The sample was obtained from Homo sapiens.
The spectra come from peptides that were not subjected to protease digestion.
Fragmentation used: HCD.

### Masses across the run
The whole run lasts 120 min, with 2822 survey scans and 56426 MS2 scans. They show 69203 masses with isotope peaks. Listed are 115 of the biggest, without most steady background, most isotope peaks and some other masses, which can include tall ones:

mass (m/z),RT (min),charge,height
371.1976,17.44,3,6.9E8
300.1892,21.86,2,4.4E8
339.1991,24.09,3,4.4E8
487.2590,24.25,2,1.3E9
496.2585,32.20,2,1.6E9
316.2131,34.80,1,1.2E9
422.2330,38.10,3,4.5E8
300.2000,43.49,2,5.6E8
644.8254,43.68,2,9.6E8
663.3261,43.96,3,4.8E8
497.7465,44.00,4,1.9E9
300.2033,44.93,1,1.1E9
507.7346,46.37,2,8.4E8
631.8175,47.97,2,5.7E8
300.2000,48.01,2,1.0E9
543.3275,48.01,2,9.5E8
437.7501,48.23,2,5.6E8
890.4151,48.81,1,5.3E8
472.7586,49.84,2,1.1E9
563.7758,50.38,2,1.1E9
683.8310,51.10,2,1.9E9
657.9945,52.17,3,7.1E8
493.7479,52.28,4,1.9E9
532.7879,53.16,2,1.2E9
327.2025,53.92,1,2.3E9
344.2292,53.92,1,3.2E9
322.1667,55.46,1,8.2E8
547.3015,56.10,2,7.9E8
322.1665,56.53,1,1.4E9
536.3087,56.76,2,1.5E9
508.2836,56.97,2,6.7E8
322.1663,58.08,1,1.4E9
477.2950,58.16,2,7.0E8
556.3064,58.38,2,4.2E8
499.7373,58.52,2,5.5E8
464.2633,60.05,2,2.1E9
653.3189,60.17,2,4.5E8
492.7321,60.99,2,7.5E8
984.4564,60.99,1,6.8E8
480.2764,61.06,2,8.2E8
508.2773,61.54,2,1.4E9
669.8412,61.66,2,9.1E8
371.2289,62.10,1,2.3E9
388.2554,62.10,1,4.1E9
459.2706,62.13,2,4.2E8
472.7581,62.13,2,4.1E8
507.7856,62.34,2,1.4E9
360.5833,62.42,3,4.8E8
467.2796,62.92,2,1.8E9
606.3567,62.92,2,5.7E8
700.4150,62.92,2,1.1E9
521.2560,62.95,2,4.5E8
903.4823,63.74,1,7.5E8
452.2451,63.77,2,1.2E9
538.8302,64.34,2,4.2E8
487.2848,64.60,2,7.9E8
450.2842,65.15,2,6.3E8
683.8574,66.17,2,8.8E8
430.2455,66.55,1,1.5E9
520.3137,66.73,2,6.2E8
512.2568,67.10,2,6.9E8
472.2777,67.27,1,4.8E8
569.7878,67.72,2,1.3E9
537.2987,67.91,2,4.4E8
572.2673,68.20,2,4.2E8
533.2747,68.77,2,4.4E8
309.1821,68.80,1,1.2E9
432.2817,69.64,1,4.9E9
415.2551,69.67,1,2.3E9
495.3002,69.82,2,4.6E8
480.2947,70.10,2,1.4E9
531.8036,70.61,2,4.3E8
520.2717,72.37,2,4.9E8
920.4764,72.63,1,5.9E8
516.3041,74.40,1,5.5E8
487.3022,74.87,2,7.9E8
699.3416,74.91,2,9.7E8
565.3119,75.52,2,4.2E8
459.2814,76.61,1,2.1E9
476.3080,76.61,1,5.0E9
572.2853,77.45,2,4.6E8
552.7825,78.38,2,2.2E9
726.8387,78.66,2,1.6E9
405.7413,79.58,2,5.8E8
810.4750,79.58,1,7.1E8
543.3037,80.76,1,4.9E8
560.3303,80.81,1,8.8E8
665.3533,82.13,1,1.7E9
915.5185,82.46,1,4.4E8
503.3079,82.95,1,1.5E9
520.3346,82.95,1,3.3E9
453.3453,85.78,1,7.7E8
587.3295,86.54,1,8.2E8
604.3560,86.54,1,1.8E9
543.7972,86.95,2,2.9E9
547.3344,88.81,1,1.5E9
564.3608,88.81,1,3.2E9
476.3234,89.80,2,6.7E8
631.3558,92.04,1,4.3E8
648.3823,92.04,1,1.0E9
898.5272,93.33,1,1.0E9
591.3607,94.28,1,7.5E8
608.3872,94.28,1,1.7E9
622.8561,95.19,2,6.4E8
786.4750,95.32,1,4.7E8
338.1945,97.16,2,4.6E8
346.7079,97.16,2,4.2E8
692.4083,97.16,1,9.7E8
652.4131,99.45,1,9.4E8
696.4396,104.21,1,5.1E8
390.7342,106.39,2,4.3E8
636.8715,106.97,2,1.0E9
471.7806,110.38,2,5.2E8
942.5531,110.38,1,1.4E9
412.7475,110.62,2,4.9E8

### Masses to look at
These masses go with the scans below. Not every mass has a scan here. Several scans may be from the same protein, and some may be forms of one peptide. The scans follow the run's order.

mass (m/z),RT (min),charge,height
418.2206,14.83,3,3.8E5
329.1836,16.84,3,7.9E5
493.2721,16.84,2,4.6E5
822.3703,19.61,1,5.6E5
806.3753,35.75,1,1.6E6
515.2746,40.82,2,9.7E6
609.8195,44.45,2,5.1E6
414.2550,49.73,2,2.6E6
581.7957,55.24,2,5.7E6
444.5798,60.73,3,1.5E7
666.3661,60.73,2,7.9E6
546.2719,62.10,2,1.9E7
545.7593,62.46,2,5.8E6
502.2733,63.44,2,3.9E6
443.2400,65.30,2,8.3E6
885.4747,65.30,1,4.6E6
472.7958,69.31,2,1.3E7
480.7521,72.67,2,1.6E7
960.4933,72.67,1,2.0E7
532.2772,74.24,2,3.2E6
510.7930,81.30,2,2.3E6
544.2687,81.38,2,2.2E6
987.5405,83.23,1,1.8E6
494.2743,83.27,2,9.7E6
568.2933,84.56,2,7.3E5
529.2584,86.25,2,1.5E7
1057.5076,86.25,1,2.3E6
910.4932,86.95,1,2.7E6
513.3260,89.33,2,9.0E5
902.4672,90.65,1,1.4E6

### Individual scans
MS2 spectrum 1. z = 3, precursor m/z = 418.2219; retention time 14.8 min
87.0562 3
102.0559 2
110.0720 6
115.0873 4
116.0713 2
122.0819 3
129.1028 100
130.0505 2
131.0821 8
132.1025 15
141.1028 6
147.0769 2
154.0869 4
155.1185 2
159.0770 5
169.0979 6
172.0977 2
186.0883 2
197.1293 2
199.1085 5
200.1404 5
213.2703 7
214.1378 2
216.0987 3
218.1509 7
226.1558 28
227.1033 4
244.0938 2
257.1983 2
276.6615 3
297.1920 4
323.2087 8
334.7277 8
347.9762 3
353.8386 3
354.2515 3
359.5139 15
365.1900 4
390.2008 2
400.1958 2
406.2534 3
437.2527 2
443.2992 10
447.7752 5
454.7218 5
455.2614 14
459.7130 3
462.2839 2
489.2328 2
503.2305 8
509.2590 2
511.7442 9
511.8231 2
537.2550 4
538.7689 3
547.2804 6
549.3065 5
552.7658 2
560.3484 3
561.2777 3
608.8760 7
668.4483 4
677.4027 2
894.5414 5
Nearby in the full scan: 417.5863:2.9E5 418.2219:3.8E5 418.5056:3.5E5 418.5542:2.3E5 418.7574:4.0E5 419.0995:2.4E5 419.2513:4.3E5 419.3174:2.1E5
Match: RENHKNENVL
Assignment confidence: 90%
Source protein: DDB1- and CUL4-associated factor 17 (DCAF17, Q5H9S7)
Assigned peaks: immonium N = 87.06, immonium E = 102.06, immonium H = 110.07, y1+ = 132.10, b6++ = 390.20, b3+ = 400.20, b7++ = 454.72, b8-NH3++ = 503.23, a4+ = 509.26, b8++ = 511.74, b4+ = 537.26, b9-NH3++ = 552.77, b9++ = 561.28

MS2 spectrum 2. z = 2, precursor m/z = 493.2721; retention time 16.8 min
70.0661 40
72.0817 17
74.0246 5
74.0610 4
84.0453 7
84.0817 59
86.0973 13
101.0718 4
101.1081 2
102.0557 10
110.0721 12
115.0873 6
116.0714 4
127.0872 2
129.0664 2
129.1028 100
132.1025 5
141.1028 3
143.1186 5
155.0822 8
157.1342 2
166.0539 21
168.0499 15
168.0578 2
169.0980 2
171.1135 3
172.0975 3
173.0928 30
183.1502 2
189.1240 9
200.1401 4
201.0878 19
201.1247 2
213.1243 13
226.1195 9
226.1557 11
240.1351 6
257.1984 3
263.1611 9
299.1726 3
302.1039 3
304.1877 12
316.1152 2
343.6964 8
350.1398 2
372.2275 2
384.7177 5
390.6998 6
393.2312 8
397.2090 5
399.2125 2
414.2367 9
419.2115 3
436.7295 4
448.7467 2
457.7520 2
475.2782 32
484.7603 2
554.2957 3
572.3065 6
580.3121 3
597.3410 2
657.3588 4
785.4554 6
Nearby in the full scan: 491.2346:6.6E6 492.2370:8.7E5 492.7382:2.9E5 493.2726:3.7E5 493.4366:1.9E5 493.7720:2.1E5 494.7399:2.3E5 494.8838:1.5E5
Match: AEKKDPQGL
Assignment confidence: 99%
Source protein: Nuclear pore complex protein Nup155 (NUP155, O75694)
Assigned peaks: immonium P = 70.07, immonium E-H2O = 84.05, immonium K-NH3 = 84.08, immonium L/I = 86.10, immonium Q = 101.07, immonium K = 101.11, immonium E = 102.06, y1+ = 132.10, y2-H2O+ = 171.11, a2+ = 173.09, y2+ = 189.12, b2+ = 201.09, y3-H2O+ = 299.17, KKD internal = 372.23, y7-NH3++ = 384.72, b7-NH3++ = 390.70, y7++ = 393.23, y4-NH3+ = 397.21, b7++ = 399.21, y4+ = 414.24, b8-NH3++ = 419.21, y8-H2O++ = 448.75, y8++ = 457.75, prec-NH3++ = 484.76, b5-H2O+ = 554.30, b5+ = 572.31, y6+ = 657.36, y7+ = 785.46

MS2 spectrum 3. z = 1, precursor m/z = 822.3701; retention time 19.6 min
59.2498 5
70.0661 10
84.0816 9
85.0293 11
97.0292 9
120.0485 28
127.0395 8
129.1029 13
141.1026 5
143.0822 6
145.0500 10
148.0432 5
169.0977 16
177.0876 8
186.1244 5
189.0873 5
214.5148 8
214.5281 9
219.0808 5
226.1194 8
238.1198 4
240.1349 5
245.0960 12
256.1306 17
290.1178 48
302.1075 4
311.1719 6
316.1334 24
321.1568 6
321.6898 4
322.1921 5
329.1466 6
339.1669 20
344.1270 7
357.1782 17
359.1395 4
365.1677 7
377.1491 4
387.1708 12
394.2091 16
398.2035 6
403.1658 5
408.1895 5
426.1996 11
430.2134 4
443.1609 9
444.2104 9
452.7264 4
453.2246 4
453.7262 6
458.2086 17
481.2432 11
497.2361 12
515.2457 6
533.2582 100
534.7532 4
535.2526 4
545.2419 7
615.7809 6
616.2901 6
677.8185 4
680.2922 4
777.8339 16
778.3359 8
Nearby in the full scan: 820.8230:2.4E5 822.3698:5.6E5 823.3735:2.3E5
Match: AAM[Oxidation]PASTSA
Assignment confidence: 99%
Source protein: Nuclear pore complex protein Nup155 (NUP155, O75694)
Assigned peaks: immonium P = 70.07, b2+ = 143.08, y2+ = 177.09, b3-CH4SO+ = 226.12, PAS-H2O internal = 238.12, PAS internal = 256.13, b3+ = 290.12, AM[Oxidation]P internal = 316.13, PAST internal = 357.18, y4+ = 365.17, b4+ = 387.17, b5-CH4SO+ = 394.21, M[Oxidation]PAS internal = 403.17, a5+ = 430.21, PASTS internal = 444.21, b5+ = 458.21, b6-CH4SO+ = 481.24, y6-H2O+ = 515.25, y6+ = 533.26, b6+ = 545.24, y7+ = 680.29

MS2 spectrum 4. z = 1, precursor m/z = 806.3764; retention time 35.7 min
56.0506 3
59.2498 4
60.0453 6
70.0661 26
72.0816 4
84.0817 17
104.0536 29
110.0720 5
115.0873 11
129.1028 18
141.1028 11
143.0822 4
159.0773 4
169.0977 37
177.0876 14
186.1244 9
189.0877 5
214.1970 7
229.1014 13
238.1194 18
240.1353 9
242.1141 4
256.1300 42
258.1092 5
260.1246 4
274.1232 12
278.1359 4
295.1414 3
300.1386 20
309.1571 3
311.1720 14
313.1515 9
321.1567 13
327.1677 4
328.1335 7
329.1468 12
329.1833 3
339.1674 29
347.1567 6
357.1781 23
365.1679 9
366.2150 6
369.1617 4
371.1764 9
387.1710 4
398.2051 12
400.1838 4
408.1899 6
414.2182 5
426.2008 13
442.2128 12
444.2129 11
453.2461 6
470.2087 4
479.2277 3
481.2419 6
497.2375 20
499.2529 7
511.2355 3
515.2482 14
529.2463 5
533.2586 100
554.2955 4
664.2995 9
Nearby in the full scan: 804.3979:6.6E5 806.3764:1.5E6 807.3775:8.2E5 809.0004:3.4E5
Compared with scan 3, this peptide measures about 15.99 Da lighter. Shared peaks include scan 3's b2+, y2+, y4+ and y6+. Moved by the same mass: that scan's b3+ to 274.12, b4+ to 371.18, b5+ to 442.21, b6+ to 529.25, y7+ to 664.30.
Match: AAMPASTSA
Assignment confidence: 99%
Source protein: Nuclear pore complex protein Nup155 (NUP155, O75694)
Assigned peaks: immonium S = 60.05, immonium P = 70.07, immonium M = 104.05, a2+ = 115.09, b2+ = 143.08, y2-H2O+ = 159.08, y2+ = 177.09, PAS-H2O internal = 238.12, PAS internal = 256.13, y3-H2O+ = 260.12, b3+ = 274.12, y3+ = 278.14, AMP internal = 300.14, y4-H2O+ = 347.16, PAST internal = 357.18, y4+ = 365.17, b4+ = 371.18, MPAS internal = 387.17, a5+ = 414.22, b5+ = 442.21, PASTS internal = 444.21, b6-H2O+ = 511.24, y6-H2O+ = 515.25, b6+ = 529.25, y6+ = 533.26, y7+ = 664.30

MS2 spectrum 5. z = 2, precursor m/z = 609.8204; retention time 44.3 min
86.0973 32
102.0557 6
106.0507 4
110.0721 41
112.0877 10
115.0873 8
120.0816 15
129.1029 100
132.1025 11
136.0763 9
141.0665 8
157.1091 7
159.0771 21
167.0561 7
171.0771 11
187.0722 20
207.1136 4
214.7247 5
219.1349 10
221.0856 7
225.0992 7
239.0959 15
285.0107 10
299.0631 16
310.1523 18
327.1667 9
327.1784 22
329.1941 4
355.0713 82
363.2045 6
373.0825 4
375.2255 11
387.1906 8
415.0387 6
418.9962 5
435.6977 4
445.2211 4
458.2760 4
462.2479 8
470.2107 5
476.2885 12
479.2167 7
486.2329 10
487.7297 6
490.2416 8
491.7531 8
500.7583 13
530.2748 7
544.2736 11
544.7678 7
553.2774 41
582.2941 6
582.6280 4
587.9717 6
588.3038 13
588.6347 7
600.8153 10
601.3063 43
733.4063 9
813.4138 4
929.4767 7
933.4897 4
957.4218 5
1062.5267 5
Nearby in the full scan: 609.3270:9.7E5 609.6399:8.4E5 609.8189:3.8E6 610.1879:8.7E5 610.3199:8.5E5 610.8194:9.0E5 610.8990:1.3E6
Match: GEEDTRLKASL
Assignment confidence: 75%
Also possible: something else 25%
Source protein: Kinetochore protein Spc24 (SPC24, Q8NBT2), if the peptide is right
Assigned peaks: immonium L/I = 86.10, immonium E = 102.06, immonium R-NH3 = 112.09, y1+ = 132.10, a2+ = 159.08, b2+ = 187.07, y2+ = 219.13, b9-H2O++ = 491.75, b9++ = 500.76, b10++ = 544.27, prec-H2O++ = 600.82, prec-NH3++ = 601.31, b8+ = 929.48

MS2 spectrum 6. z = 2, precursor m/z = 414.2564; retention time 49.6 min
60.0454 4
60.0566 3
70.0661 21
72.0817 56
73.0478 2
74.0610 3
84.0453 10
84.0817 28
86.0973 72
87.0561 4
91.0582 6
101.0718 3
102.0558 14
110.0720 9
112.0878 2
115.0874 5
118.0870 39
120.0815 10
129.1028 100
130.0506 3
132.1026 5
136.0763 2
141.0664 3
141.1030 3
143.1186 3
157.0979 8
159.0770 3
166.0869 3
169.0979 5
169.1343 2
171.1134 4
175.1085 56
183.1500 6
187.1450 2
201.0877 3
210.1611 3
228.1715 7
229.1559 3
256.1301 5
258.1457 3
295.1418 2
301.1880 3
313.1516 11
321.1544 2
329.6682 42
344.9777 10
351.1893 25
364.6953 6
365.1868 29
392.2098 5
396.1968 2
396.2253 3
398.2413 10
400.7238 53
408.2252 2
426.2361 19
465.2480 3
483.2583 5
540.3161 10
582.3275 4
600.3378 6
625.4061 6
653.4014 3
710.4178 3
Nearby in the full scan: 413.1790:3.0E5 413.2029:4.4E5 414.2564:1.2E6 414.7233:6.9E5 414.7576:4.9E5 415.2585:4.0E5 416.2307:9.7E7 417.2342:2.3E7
Match: KVPASGLGV
Assignment confidence: 95%
Source protein: Ankyrin repeat domain-containing protein 27 (ANKRD27, Q96NW4)
Assigned peaks: immonium S = 60.05, immonium P = 70.07, immonium V = 72.08, immonium K-NH3 = 84.08, immonium L/I = 86.10, y1+ = 118.09, y2-H2O+ = 157.10, y2+ = 175.11, b2-H2O+ = 210.16, b2+ = 228.17, PAS internal = 256.13, SGL internal = 258.15, PASG internal = 313.15, PASGL internal = 426.24, PASGLG internal = 483.26, b6+ = 540.32, y7-H2O+ = 582.33, y7+ = 600.34, a7+ = 625.41, b7+ = 653.40, b8+ = 710.42

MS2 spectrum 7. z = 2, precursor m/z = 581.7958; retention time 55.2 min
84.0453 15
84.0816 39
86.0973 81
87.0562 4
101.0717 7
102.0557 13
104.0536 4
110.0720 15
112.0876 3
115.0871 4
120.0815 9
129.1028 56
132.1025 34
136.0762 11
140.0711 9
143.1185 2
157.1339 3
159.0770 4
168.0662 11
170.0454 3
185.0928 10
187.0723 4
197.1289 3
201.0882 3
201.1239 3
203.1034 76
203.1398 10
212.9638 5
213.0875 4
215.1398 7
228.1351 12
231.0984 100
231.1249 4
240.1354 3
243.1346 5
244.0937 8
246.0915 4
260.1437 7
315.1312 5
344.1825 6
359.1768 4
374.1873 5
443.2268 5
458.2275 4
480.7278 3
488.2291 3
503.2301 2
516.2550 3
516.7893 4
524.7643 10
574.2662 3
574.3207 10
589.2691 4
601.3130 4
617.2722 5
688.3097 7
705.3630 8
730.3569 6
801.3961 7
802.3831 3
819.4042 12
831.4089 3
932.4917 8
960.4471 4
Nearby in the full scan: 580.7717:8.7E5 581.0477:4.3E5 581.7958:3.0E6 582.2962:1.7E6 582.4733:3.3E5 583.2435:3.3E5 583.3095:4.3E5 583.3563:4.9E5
Match: TEINMKNEAL
Assignment confidence: 99%
Source protein: Leucine-rich repeat-containing protein 49 (LRRC49, Q8IUZ0)
Assigned peaks: immonium E-H2O = 84.05, immonium K-NH3 = 84.08, immonium L/I = 86.10, immonium N = 87.06, immonium E = 102.06, immonium M = 104.05, y1+ = 132.10, EA internal = 201.09, a2+ = 203.10, y2+ = 203.14, b2-H2O+ = 213.09, EI-CO internal = 215.14, IN internal = 228.14, b2+ = 231.10, EI internal = 243.13, NE internal = 244.09, NM internal = 246.09, MK internal = 260.14, NEA internal = 315.13, b3+ = 344.18, INM internal = 359.18, NMK internal = 374.19, KNEA internal = 443.23, b4+ = 458.23, b8++ = 480.73, NMKN internal = 488.23, MKNE internal = 503.23, y5+ = 574.32, b5+ = 589.27, y6+ = 705.36, y7-H2O+ = 801.40, y7-NH3+ = 802.38, y7+ = 819.40, b7+ = 831.41, y8+ = 932.49, b8+ = 960.45

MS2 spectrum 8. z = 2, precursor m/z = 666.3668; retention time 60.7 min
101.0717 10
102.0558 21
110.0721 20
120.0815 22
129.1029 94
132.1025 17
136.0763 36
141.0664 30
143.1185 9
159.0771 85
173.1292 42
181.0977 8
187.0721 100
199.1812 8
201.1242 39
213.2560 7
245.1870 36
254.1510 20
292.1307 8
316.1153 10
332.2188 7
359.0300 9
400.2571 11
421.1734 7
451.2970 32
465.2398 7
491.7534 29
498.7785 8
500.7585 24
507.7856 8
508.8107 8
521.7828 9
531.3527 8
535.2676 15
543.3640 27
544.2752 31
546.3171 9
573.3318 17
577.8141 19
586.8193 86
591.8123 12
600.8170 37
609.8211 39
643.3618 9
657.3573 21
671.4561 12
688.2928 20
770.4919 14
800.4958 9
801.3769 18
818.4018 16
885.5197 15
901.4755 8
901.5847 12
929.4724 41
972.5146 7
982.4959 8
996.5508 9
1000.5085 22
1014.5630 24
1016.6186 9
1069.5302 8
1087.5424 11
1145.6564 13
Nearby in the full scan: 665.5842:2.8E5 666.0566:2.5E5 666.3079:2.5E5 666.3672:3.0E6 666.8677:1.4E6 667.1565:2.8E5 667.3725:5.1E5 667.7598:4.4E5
Match: GEEDTRLKASLL
Assignment confidence: 99%
Source protein: Kinetochore protein Spc24 (SPC24, Q8NBT2)
Assigned peaks: immonium E = 102.06, y1+ = 132.10, a2+ = 159.08, SL-CO internal = 173.13, b2+ = 187.07, SL internal = 201.12, y2+ = 245.19, b3+ = 316.12, y3+ = 332.22, LKAS internal = 400.26, y8++ = 451.30, b8++ = 465.24, b9-H2O++ = 491.75, b9++ = 500.76, y9++ = 508.81, y5+ = 531.35, b10-H2O++ = 535.27, b10++ = 544.28, y10++ = 573.33, b11-H2O++ = 591.81, b11++ = 600.82, prec-H2O++ = 657.36, b6+ = 688.29, b7+ = 801.38, a8+ = 901.48, y8+ = 901.58, b8+ = 929.47, a9+ = 972.51, b9-H2O+ = 982.50, b9+ = 1000.51, y9+ = 1016.62, b10-H2O+ = 1069.53, b10+ = 1087.54, y10+ = 1145.66

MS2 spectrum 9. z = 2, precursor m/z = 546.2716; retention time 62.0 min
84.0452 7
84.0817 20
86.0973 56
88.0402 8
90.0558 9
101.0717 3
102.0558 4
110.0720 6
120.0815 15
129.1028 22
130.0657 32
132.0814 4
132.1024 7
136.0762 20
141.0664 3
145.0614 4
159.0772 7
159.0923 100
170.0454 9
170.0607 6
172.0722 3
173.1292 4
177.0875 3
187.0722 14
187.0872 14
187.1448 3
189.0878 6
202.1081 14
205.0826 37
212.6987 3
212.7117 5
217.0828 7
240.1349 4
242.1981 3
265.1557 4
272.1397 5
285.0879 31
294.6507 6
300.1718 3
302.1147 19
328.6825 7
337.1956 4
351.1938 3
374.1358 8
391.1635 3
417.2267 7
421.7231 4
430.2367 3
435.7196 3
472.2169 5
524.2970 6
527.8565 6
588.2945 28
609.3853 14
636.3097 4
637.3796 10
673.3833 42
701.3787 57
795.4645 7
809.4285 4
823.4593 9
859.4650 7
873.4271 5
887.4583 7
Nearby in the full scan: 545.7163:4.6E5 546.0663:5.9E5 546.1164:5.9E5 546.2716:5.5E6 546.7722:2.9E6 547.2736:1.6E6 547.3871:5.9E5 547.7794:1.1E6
Match: RIM[Oxidation]GNIWDA
Assignment confidence: 99%
Source protein: Nuclear pore complex protein Nup155 (NUP155, O75694)
Assigned peaks: immonium L/I = 86.10, immonium D = 88.04, y1+ = 90.06, immonium W = 159.09, GN internal = 172.07, y2-H2O+ = 187.07, y2+ = 205.08, a2+ = 242.20, b5++ = 294.65, IW internal = 300.17, WD internal = 302.11, b6++ = 351.19, y3+ = 391.16, b3+ = 417.23, b7-NH3++ = 435.72, b5-CH4SO+ = 524.30, b5+ = 588.29, b6-CH4SO+ = 637.38, a6+ = 673.38, b6+ = 701.38, b7-CH4SO+ = 823.46, a7+ = 859.47, b7+ = 887.46

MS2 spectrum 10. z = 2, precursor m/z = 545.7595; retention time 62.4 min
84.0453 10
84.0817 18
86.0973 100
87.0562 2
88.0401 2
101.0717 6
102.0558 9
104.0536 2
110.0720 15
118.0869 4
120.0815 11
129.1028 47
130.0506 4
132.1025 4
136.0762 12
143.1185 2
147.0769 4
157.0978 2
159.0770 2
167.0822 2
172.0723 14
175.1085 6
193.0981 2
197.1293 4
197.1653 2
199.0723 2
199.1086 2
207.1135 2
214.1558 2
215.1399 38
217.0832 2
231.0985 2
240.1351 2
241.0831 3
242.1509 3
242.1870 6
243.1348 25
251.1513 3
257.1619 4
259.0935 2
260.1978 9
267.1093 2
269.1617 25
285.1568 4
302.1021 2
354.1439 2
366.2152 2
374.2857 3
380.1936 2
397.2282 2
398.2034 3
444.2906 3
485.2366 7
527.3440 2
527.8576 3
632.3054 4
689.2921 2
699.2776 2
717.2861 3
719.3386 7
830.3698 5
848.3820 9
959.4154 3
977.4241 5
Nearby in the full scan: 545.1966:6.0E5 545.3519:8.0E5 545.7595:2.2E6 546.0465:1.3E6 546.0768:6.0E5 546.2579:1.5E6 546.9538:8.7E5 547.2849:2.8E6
Match: IEESFSEHL
Assignment confidence: 99%
Source protein: SWI/SNF-related matrix-associated actin-dependent regulator of chromatin subfamily A member 4 (SMARCA4, P51532)
Assigned peaks: immonium E-H2O = 84.05, immonium L/I = 86.10, immonium E = 102.06, immonium H = 110.07, immonium F = 120.08, y1+ = 132.10, ES-H2O internal = 199.07, a2+ = 215.14, ES internal = 217.08, EE-CO internal = 231.10, EE-H2O internal = 241.08, b2+ = 243.13, y2-H2O+ = 251.15, EE internal = 259.09, EH internal = 267.11, y2+ = 269.16, SEH internal = 354.14, y3-H2O+ = 380.19, y3+ = 398.20, y4+ = 485.24, y5+ = 632.31, y6+ = 719.34, y7-H2O+ = 830.37, y7+ = 848.38, b8+ = 959.42, y8+ = 977.42

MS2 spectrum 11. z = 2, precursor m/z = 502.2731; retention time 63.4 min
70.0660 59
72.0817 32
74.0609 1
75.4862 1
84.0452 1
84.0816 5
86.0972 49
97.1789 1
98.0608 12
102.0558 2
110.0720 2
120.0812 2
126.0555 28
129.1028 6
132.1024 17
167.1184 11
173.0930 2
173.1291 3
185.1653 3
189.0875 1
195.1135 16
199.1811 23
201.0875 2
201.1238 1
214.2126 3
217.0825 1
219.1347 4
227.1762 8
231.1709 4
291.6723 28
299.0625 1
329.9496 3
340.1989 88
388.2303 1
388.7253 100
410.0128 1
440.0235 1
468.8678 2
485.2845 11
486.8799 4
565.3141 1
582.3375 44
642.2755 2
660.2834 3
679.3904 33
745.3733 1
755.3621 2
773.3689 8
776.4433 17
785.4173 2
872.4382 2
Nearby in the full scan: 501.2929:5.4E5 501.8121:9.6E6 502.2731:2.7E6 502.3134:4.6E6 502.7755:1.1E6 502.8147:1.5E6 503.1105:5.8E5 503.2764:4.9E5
Match: KEGEDTLVL
Assignment confidence: 80%
Also possible: something else 20%
Source protein: tRNA (32-2'-O)-methyltransferase regulator THADA (THADA, Q6YHU6), if the peptide is right
Assigned peaks: immonium V = 72.08, immonium T = 74.06, immonium E-H2O = 84.05, immonium K-NH3 = 84.08, immonium L/I = 86.10, immonium E = 102.06, y1+ = 132.10, y2+ = 231.17, b6-H2O+ = 642.28, b6+ = 660.28, a7+ = 745.37, b7-H2O+ = 755.36, b7+ = 773.37, b8+ = 872.44

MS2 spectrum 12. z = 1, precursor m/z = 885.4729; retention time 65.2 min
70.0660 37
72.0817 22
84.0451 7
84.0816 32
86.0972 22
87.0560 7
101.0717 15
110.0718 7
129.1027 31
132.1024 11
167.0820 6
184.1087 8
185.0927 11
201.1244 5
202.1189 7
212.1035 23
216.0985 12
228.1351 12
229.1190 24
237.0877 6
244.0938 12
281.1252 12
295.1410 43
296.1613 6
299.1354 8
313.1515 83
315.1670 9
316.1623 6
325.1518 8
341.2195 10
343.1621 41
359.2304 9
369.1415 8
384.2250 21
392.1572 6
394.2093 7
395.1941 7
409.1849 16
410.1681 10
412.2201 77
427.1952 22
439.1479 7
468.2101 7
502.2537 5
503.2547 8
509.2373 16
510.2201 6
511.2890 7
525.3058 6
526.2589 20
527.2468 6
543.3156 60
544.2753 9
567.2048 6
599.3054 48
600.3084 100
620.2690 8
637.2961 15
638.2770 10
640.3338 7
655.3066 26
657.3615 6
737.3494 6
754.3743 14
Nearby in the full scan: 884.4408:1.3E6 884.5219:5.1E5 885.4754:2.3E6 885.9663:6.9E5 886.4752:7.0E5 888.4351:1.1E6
Match: VENPSQVL
Assignment confidence: 99%
Source protein: Nuclear pore complex protein Nup155 (NUP155, O75694)
Assigned peaks: immonium P = 70.07, immonium V = 72.08, immonium E-H2O = 84.05, immonium L/I = 86.10, immonium N = 87.06, immonium Q = 101.07, y1+ = 132.10, a2+ = 201.12, b2+ = 229.12, NPS-H2O internal = 281.13, PSQ-H2O internal = 295.14, NPS internal = 299.14, PSQ internal = 313.15, a3+ = 315.17, y3-H2O+ = 341.22, b3+ = 343.16, y3+ = 359.23, PSQV internal = 412.22, NPSQ internal = 427.20, b5-H2O+ = 509.24, b5-NH3+ = 510.22, y5-H2O+ = 525.31, b5+ = 527.25, y5+ = 543.32, b6-H2O+ = 637.30, b6-NH3+ = 638.28, y6-NH3+ = 640.33, b6+ = 655.31, y6+ = 657.36, b7-NH3+ = 737.35, b7+ = 754.37

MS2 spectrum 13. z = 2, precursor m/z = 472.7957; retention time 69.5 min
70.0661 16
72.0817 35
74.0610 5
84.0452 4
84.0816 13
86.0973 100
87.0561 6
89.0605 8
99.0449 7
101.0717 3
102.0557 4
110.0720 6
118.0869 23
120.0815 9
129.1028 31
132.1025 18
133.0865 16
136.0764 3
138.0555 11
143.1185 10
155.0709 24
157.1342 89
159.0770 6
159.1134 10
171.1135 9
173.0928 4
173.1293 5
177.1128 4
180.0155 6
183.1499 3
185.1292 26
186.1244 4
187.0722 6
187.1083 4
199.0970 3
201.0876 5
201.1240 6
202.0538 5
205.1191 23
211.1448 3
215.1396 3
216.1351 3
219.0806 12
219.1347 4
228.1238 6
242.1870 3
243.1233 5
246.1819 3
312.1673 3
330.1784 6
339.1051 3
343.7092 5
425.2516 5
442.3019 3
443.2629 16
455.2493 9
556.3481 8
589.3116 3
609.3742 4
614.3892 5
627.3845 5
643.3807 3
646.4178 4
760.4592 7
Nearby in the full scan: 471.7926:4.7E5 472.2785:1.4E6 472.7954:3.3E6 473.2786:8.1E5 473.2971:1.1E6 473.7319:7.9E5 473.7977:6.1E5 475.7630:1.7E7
Match: ALNSKILSV
Assignment confidence: 99%
Source protein: Ankyrin repeat domain-containing protein 27 (ANKRD27, Q96NW4)
Assigned peaks: immonium V = 72.08, immonium K-NH3 = 84.08, immonium L/I = 86.10, immonium N = 87.06, y1+ = 118.09, a2+ = 157.13, LS-CO internal = 173.13, b2+ = 185.13, y2-H2O+ = 187.11, LS internal = 201.12, y2+ = 205.12, SK internal = 216.14, KI internal = 242.19, NSK-H2O internal = 312.17, NSK internal = 330.18, SKIL internal = 442.30, LNSK internal = 443.26, b6-H2O+ = 609.37, b6+ = 627.38, y6+ = 646.42, y7+ = 760.46

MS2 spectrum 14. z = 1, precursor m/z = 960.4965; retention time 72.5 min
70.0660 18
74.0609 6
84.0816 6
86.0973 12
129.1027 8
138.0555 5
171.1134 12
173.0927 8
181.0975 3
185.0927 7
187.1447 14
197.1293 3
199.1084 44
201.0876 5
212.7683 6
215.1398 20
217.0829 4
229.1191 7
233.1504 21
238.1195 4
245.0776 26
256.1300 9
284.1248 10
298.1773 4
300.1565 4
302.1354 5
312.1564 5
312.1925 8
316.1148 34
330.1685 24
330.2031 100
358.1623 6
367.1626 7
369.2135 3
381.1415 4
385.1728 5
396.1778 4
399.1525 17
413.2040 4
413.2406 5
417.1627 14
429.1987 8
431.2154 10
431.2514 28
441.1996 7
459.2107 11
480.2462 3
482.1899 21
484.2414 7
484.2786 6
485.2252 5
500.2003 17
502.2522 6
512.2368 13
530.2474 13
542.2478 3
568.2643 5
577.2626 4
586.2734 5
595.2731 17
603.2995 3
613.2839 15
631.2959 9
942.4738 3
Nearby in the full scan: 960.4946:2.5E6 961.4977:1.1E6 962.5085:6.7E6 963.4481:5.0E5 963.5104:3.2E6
Match: TLDEATPTL
Assignment confidence: 99%
Source protein: TGF-beta-activated kinase 1 and MAP3K7-binding protein 1 (TAB1, Q15750)
Assigned peaks: immonium P = 70.07, a1+ = 74.06, immonium L/I = 86.10, TP-CO internal = 171.11, AT internal = 173.09, TP-H2O internal = 181.10, a2+ = 187.14, TP internal = 199.11, EA internal = 201.09, b2+ = 215.14, DE-CO internal = 217.08, LD internal = 229.12, y2+ = 233.15, DE internal = 245.08, EAT-H2O internal = 284.12, TPT internal = 300.16, EAT internal = 302.14, y3-H2O+ = 312.19, DEA internal = 316.11, b3+ = 330.17, y3+ = 330.20, LDE internal = 358.16, y4-H2O+ = 413.24, DEAT internal = 417.16, LDEA internal = 429.20, a4+ = 431.22, y4+ = 431.25, b4-H2O+ = 441.20, b4+ = 459.21, y5-H2O+ = 484.28, a5+ = 502.25, b5-H2O+ = 512.24, b5+ = 530.25, a6+ = 603.30, b6-H2O+ = 613.28, b6+ = 631.30, prec-H2O+ = 942.47

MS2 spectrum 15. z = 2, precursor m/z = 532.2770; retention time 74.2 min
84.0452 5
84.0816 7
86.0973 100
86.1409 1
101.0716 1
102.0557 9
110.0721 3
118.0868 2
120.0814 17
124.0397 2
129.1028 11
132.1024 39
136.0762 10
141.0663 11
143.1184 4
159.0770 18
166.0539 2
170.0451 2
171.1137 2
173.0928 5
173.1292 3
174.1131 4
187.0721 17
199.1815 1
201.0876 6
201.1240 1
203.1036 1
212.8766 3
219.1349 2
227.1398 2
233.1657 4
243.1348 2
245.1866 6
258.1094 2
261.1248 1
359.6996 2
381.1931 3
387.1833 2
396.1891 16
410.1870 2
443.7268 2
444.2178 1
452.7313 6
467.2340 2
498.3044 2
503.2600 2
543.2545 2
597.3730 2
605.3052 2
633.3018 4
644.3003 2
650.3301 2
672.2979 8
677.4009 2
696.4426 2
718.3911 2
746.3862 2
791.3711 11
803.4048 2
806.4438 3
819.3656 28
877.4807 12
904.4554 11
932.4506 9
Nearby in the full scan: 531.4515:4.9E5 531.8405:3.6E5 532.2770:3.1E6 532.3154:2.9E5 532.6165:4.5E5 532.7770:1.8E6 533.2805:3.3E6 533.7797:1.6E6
Match: GEAEREFIL
Assignment confidence: 99%
Source protein: Neurolysin, mitochondrial (NLN, Q9BYT8)
Assigned peaks: immonium E-H2O = 84.05, immonium L/I = 86.10, immonium E = 102.06, immonium F = 120.08, y1+ = 132.10, a2+ = 159.08, EA-CO internal = 173.09, b2+ = 187.07, EA internal = 201.09, y2+ = 245.19, b3+ = 258.11, b7++ = 410.19, b5+ = 543.25, a6+ = 644.30, b6+ = 672.30, y5+ = 677.40, a7+ = 791.37, y6+ = 806.44, b7+ = 819.37, y7+ = 877.48, a8+ = 904.46, b8+ = 932.45

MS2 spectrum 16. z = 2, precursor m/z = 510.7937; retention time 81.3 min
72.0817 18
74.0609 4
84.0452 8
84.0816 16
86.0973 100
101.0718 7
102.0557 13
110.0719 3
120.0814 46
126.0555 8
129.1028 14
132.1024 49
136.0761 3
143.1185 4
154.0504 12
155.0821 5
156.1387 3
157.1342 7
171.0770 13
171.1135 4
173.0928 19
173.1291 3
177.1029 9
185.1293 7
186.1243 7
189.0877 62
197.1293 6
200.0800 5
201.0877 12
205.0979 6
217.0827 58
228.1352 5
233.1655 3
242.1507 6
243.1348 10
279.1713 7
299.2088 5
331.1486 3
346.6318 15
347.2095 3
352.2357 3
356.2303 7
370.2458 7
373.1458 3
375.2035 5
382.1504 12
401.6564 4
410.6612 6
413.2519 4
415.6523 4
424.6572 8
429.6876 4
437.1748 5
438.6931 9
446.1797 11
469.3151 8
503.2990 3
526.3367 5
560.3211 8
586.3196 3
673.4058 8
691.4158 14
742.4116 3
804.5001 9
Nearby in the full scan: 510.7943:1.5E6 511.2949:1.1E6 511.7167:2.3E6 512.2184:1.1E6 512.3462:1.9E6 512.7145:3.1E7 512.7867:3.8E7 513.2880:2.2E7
Match: SEIGKAVGFL
Assignment confidence: 99%
Source protein: Claspin (CLSPN, Q9HAW4)
Assigned peaks: immonium V = 72.08, immonium E-H2O = 84.05, immonium K-NH3 = 84.08, immonium L/I = 86.10, immonium E = 102.06, immonium F = 120.08, y1+ = 132.10, IG-CO internal = 143.12, IG internal = 171.11, GF-CO internal = 177.10, GK internal = 186.12, a2+ = 189.09, GF internal = 205.10, b2+ = 217.08, AVG internal = 228.14, EI internal = 243.13, y2+ = 279.17, IGK internal = 299.21, GKAV internal = 356.23, IGKA internal = 370.25, AVGF internal = 375.20, b6+ = 586.32, y7+ = 691.42, b8+ = 742.41, y8+ = 804.50

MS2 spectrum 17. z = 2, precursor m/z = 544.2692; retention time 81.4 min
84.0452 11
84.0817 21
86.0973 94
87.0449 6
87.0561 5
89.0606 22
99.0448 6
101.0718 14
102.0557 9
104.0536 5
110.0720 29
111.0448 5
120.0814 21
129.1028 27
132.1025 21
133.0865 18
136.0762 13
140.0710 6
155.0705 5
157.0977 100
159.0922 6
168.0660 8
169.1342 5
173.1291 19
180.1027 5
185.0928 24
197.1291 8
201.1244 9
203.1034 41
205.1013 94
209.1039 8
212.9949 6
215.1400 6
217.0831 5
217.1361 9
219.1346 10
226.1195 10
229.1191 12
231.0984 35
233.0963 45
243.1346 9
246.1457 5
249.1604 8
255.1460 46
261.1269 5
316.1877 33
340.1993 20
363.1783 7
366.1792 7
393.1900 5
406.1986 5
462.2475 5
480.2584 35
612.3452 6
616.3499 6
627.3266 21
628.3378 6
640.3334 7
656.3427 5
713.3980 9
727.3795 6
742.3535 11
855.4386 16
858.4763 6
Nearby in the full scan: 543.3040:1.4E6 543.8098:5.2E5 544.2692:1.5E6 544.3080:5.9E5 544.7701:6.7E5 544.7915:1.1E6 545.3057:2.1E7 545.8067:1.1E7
Match: TMLDFPQHV
Assignment confidence: 99%
Source protein: Neurolysin, mitochondrial (NLN, Q9BYT8)
Assigned peaks: immonium Q-NH3 = 84.05, immonium L/I = 86.10, immonium Q = 101.07, immonium M = 104.05, immonium H = 110.07, immonium F = 120.08, a2+ = 205.10, b2+ = 233.10, y2+ = 255.15, PQH internal = 363.18, y3-NH3+ = 366.18, y4-H2O+ = 462.25, y4+ = 480.26, y5+ = 627.33, y6+ = 742.35, y7+ = 855.44

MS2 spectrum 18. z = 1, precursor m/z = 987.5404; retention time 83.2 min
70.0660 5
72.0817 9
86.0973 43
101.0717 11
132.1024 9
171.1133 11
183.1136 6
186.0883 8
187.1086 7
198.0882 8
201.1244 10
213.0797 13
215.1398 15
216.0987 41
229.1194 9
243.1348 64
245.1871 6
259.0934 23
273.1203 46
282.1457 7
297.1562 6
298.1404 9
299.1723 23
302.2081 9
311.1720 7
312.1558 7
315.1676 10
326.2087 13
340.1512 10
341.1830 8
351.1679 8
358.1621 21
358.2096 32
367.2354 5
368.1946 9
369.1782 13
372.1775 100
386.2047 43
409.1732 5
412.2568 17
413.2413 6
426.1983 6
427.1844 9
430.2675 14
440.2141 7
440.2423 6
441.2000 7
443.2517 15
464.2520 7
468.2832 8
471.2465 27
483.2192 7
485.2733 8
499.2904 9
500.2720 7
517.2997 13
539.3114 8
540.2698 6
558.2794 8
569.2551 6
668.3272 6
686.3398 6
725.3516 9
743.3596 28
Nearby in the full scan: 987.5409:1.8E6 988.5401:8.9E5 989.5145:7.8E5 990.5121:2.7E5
Match: IEEVSQGLL
Assignment confidence: 99%
Source protein: Kinetochore protein Spc24 (SPC24, Q8NBT2)
Assigned peaks: immonium V = 72.08, immonium L/I = 86.10, immonium Q = 101.07, y1+ = 132.10, GL internal = 171.11, QG internal = 186.09, VS internal = 187.11, SQ-H2O internal = 198.09, EV-CO internal = 201.12, a2+ = 215.14, SQ internal = 216.10, EV internal = 229.12, b2+ = 243.13, y2+ = 245.19, EE internal = 259.09, SQG internal = 273.12, VSQ-H2O internal = 297.16, QGL internal = 299.17, y3+ = 302.21, VSQ internal = 315.17, EEV-H2O internal = 340.15, EEV internal = 358.16, b3+ = 372.18, SQGL internal = 386.20, y4-H2O+ = 412.26, y4-NH3+ = 413.24, y4+ = 430.27, a4+ = 443.25, b4+ = 471.25, y5-H2O+ = 499.29, y5-NH3+ = 500.27, y5+ = 517.30, b5-H2O+ = 540.27, b5+ = 558.28, b6-H2O+ = 668.33, b6+ = 686.34, b7-H2O+ = 725.35, b7+ = 743.36

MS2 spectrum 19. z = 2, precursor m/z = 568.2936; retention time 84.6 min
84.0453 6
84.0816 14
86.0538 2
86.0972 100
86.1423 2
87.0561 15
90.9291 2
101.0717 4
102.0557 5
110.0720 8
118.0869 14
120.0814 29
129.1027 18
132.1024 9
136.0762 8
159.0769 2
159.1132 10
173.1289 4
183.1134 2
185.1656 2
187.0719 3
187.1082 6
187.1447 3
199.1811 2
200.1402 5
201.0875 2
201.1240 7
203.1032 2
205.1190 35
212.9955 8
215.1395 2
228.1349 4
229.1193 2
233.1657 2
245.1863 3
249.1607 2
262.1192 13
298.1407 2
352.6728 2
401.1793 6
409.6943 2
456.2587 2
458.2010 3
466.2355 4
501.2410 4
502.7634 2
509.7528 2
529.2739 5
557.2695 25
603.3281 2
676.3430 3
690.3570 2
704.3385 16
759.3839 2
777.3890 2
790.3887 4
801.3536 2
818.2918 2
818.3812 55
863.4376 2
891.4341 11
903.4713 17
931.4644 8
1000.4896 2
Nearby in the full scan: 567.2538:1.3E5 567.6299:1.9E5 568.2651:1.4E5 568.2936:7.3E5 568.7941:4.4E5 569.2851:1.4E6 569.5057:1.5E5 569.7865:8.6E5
Match: REDGVFNISV
Assignment confidence: 99%
Source protein: GMP synthase [glutamine-hydrolyzing] (GMPS, P49915)
Assigned peaks: immonium E-H2O = 84.05, immonium L/I = 86.10, immonium N = 87.06, immonium E = 102.06, y1+ = 118.09, immonium F = 120.08, IS-CO internal = 173.13, IS-H2O internal = 183.11, y2-H2O+ = 187.11, NI-CO internal = 200.14, IS internal = 201.12, y2+ = 205.12, NI internal = 228.13, FN internal = 262.12, b6++ = 352.67, b3+ = 401.18, b7++ = 409.69, b4+ = 458.20, b8++ = 466.24, b9-NH3++ = 501.24, b9++ = 509.75, a5+ = 529.27, b5+ = 557.27, a6+ = 676.34, b6+ = 704.34, a7+ = 790.39, b7-NH3+ = 801.35, b7+ = 818.38, a8+ = 903.47, b8+ = 931.46, b9-H2O+ = 1000.49
Probably co-isolated: RELGFSSNLL/2 at m/z 568.31, with y1+ = 132.10, y2+ = 245.19, b4+ = 456.26, b5+ = 603.33, b6+ = 690.36, b7+ = 777.39, b8+ = 891.43

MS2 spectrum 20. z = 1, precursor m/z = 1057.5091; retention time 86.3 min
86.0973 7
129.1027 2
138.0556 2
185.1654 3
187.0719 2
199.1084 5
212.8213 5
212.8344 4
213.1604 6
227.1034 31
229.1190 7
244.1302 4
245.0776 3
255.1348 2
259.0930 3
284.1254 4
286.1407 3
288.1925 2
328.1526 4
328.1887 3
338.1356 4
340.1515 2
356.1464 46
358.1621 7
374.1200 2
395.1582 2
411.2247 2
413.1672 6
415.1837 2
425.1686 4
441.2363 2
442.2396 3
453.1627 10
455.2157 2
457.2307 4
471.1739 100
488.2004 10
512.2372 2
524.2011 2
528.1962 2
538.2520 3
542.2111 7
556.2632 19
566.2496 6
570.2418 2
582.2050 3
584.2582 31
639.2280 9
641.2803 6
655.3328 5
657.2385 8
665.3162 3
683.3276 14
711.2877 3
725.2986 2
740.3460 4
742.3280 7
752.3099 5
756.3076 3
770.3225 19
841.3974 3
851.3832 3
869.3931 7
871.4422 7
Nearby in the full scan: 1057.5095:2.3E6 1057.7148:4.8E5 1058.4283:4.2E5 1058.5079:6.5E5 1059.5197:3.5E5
Match: GEPEEDIVGL
Assignment confidence: 99%
Source protein: Nuclear pore complex protein Nup155 (NUP155, O75694)
Assigned peaks: immonium L/I = 86.10, b2+ = 187.07, b3+ = 284.13, y3+ = 288.19, b4+ = 413.17, b5-H2O+ = 524.20, b5+ = 542.21, b6-H2O+ = 639.23, b6+ = 657.24, a7+ = 742.33, b7-H2O+ = 752.31, b7+ = 770.32, a8+ = 841.40, b8-H2O+ = 851.38, b8+ = 869.39, y8+ = 871.44

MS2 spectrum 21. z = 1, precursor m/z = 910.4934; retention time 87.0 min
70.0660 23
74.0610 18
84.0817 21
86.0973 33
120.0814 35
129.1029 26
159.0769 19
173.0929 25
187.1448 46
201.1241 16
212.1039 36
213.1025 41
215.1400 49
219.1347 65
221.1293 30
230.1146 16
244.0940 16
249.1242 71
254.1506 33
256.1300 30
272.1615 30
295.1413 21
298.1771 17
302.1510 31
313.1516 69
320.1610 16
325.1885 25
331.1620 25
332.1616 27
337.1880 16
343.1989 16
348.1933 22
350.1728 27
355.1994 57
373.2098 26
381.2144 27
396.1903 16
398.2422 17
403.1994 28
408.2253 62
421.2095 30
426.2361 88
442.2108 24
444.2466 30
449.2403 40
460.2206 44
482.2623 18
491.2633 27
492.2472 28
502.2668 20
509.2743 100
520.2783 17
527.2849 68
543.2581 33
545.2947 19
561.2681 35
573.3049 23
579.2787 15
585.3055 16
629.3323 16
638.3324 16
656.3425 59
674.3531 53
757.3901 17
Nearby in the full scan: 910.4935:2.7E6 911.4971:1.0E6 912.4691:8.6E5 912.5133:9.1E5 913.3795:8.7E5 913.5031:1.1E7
Match: TLGTATFTV
Assignment confidence: 99%
Source protein: Cytosolic phospholipase A2 (PLA2G4A, P47712)
Assigned peaks: a1+ = 74.06, immonium L/I = 86.10, immonium F = 120.08, a2+ = 187.14, y2-H2O+ = 201.12, GTA-H2O internal = 212.10, b2+ = 215.14, y2+ = 219.13, GTA internal = 230.11, b3+ = 272.16, ATF-H2O internal = 302.15, ATF internal = 320.16, GTAT internal = 331.16, TFT-H2O internal = 332.16, LGTA internal = 343.20, y3-H2O+ = 348.19, TFT internal = 350.17, b4-H2O+ = 355.20, b4+ = 373.21, TATF internal = 421.21, b5-H2O+ = 426.24, b5+ = 444.25, y4-H2O+ = 449.24, y5-H2O+ = 520.28, b6-H2O+ = 527.28, b6+ = 545.29, b7-H2O+ = 674.35

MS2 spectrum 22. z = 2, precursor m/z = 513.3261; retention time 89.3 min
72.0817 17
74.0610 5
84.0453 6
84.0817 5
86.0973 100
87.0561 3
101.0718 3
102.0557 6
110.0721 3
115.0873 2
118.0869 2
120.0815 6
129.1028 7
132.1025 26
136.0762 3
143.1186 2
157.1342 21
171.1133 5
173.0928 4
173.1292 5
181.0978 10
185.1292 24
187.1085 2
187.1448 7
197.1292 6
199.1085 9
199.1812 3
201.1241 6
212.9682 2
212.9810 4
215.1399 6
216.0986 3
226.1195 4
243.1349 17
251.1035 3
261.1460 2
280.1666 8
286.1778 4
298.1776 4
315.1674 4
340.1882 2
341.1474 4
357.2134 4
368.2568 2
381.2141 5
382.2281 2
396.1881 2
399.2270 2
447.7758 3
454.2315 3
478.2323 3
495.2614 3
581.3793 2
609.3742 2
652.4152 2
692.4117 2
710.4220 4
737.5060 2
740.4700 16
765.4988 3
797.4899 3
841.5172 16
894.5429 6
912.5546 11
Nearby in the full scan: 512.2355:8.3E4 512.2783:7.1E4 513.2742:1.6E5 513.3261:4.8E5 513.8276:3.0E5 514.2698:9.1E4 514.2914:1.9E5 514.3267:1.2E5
Match: IATPRIIEL
Assignment confidence: 99%
Source protein: Sperm microtubule associated protein 2-like (SPMAP2L, P0DJG4)
Assigned peaks: immonium T = 74.06, immonium E-H2O = 84.05, immonium L/I = 86.10, immonium E = 102.06, y1+ = 132.10, a2+ = 157.13, TP-CO internal = 171.11, AT internal = 173.09, TP-H2O internal = 181.10, b2+ = 185.13, TP internal = 199.11, y2-H2O+ = 243.13, y2+ = 261.15, b3+ = 286.18, b8++ = 447.78, PRIIE internal = 609.37, b6+ = 652.42, a7+ = 737.51, y6+ = 740.47, b7+ = 765.50, y7+ = 841.52, b8+ = 894.54, y8+ = 912.55

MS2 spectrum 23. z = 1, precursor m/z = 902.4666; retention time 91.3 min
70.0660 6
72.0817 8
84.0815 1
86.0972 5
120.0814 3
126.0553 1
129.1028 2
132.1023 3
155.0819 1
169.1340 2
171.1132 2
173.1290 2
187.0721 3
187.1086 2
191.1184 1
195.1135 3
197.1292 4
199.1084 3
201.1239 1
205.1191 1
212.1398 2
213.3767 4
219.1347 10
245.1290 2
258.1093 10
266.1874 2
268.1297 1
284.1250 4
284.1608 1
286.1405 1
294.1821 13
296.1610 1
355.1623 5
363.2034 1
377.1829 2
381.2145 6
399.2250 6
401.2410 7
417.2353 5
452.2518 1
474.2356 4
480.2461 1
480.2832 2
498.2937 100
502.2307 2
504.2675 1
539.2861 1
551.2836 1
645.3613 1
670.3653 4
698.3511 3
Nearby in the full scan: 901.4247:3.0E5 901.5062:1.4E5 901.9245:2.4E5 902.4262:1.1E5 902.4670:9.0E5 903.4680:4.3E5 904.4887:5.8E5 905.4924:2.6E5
Match: GEAFPPVSV
Assignment confidence: 99%
Source protein: POU domain, class 5, transcription factor 1 (POU5F1, Q01860)
Assigned peaks: immonium P = 70.07, immonium V = 72.08, immonium F = 120.08, PV-CO internal = 169.13, b2+ = 187.07, y2-H2O+ = 187.11, PP internal = 195.11, PV internal = 197.13, y2+ = 205.12, FP internal = 245.13, b3+ = 258.11, PVS internal = 284.16, PPV internal = 294.18, PPVS internal = 381.21, y4+ = 401.24, a5+ = 474.24, y5-H2O+ = 480.28, y5+ = 498.29, b5+ = 502.23, y6+ = 645.36, b7+ = 698.35

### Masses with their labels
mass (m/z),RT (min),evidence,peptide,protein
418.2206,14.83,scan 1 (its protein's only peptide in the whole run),RENHKNENVL,DCAF17 (rests on one peptide)
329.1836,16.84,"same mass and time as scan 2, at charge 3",AEKKDPQGL,NUP155
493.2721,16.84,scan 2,AEKKDPQGL,NUP155
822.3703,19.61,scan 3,AAM[Oxidation]PASTSA,NUP155
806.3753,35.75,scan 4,AAMPASTSA,NUP155
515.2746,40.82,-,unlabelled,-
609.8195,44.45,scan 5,GEEDTRLKASL (uncertain),"SPC24, if the peptide is right"
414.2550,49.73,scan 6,KVPASGLGV,ANKRD27
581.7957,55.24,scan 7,TEINMKNEAL,LRRC49
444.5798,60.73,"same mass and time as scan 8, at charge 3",GEEDTRLKASLL,SPC24
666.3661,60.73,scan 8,GEEDTRLKASLL,SPC24
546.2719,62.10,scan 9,RIM[Oxidation]GNIWDA,NUP155
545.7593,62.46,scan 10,IEESFSEHL,SMARCA4
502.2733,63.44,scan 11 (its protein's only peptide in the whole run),KEGEDTLVL (uncertain),"THADA, if the peptide is right (rests on one peptide)"
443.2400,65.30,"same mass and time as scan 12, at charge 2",VENPSQVL,NUP155
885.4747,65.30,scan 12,VENPSQVL,NUP155
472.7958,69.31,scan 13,ALNSKILSV,ANKRD27
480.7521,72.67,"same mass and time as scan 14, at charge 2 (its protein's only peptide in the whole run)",TLDEATPTL,TAB1 (rests on one peptide)
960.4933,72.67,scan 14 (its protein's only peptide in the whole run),TLDEATPTL,TAB1 (rests on one peptide)
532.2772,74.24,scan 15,GEAEREFIL,NLN
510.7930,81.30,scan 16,SEIGKAVGFL,CLSPN
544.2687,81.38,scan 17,TMLDFPQHV,NLN
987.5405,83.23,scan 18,IEEVSQGLL,SPC24
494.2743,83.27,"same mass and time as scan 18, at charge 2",IEEVSQGLL,SPC24
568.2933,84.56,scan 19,REDGVFNISV,GMPS
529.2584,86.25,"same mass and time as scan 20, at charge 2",GEPEEDIVGL,NUP155
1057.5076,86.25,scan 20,GEPEEDIVGL,NUP155
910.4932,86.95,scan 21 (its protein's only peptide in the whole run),TLGTATFTV,PLA2G4A (rests on one peptide)
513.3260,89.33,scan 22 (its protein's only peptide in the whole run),IATPRIIEL,SPMAP2L (rests on one peptide)
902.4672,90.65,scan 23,GEAFPPVSV,POU5F1

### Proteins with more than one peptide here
- Scans 2, 3, 4, 9, 12 and 20: 5 peptides of Nuclear pore complex protein Nup155 (NUP155, O75694). These scans cover residues 8-16, 672-680, 937-945, 953-962 and 1335-1342 of its 1391 residues.
- Scans 6 and 13: 2 peptides of Ankyrin repeat domain-containing protein 27 (ANKRD27, Q96NW4). These scans cover residues 605-613 and 729-737 of its 1050 residues.
- Scans 8 and 18: 2 peptides of Kinetochore protein Spc24 (SPC24, Q8NBT2). These scans cover residues 7-15 and 91-102 of its 197 residues. Scan 5 may belong here too.
- Scans 15 and 17: 2 peptides of Neurolysin, mitochondrial (NLN, Q9BYT8). These scans cover residues 104-112 and 330-338 of its 704 residues.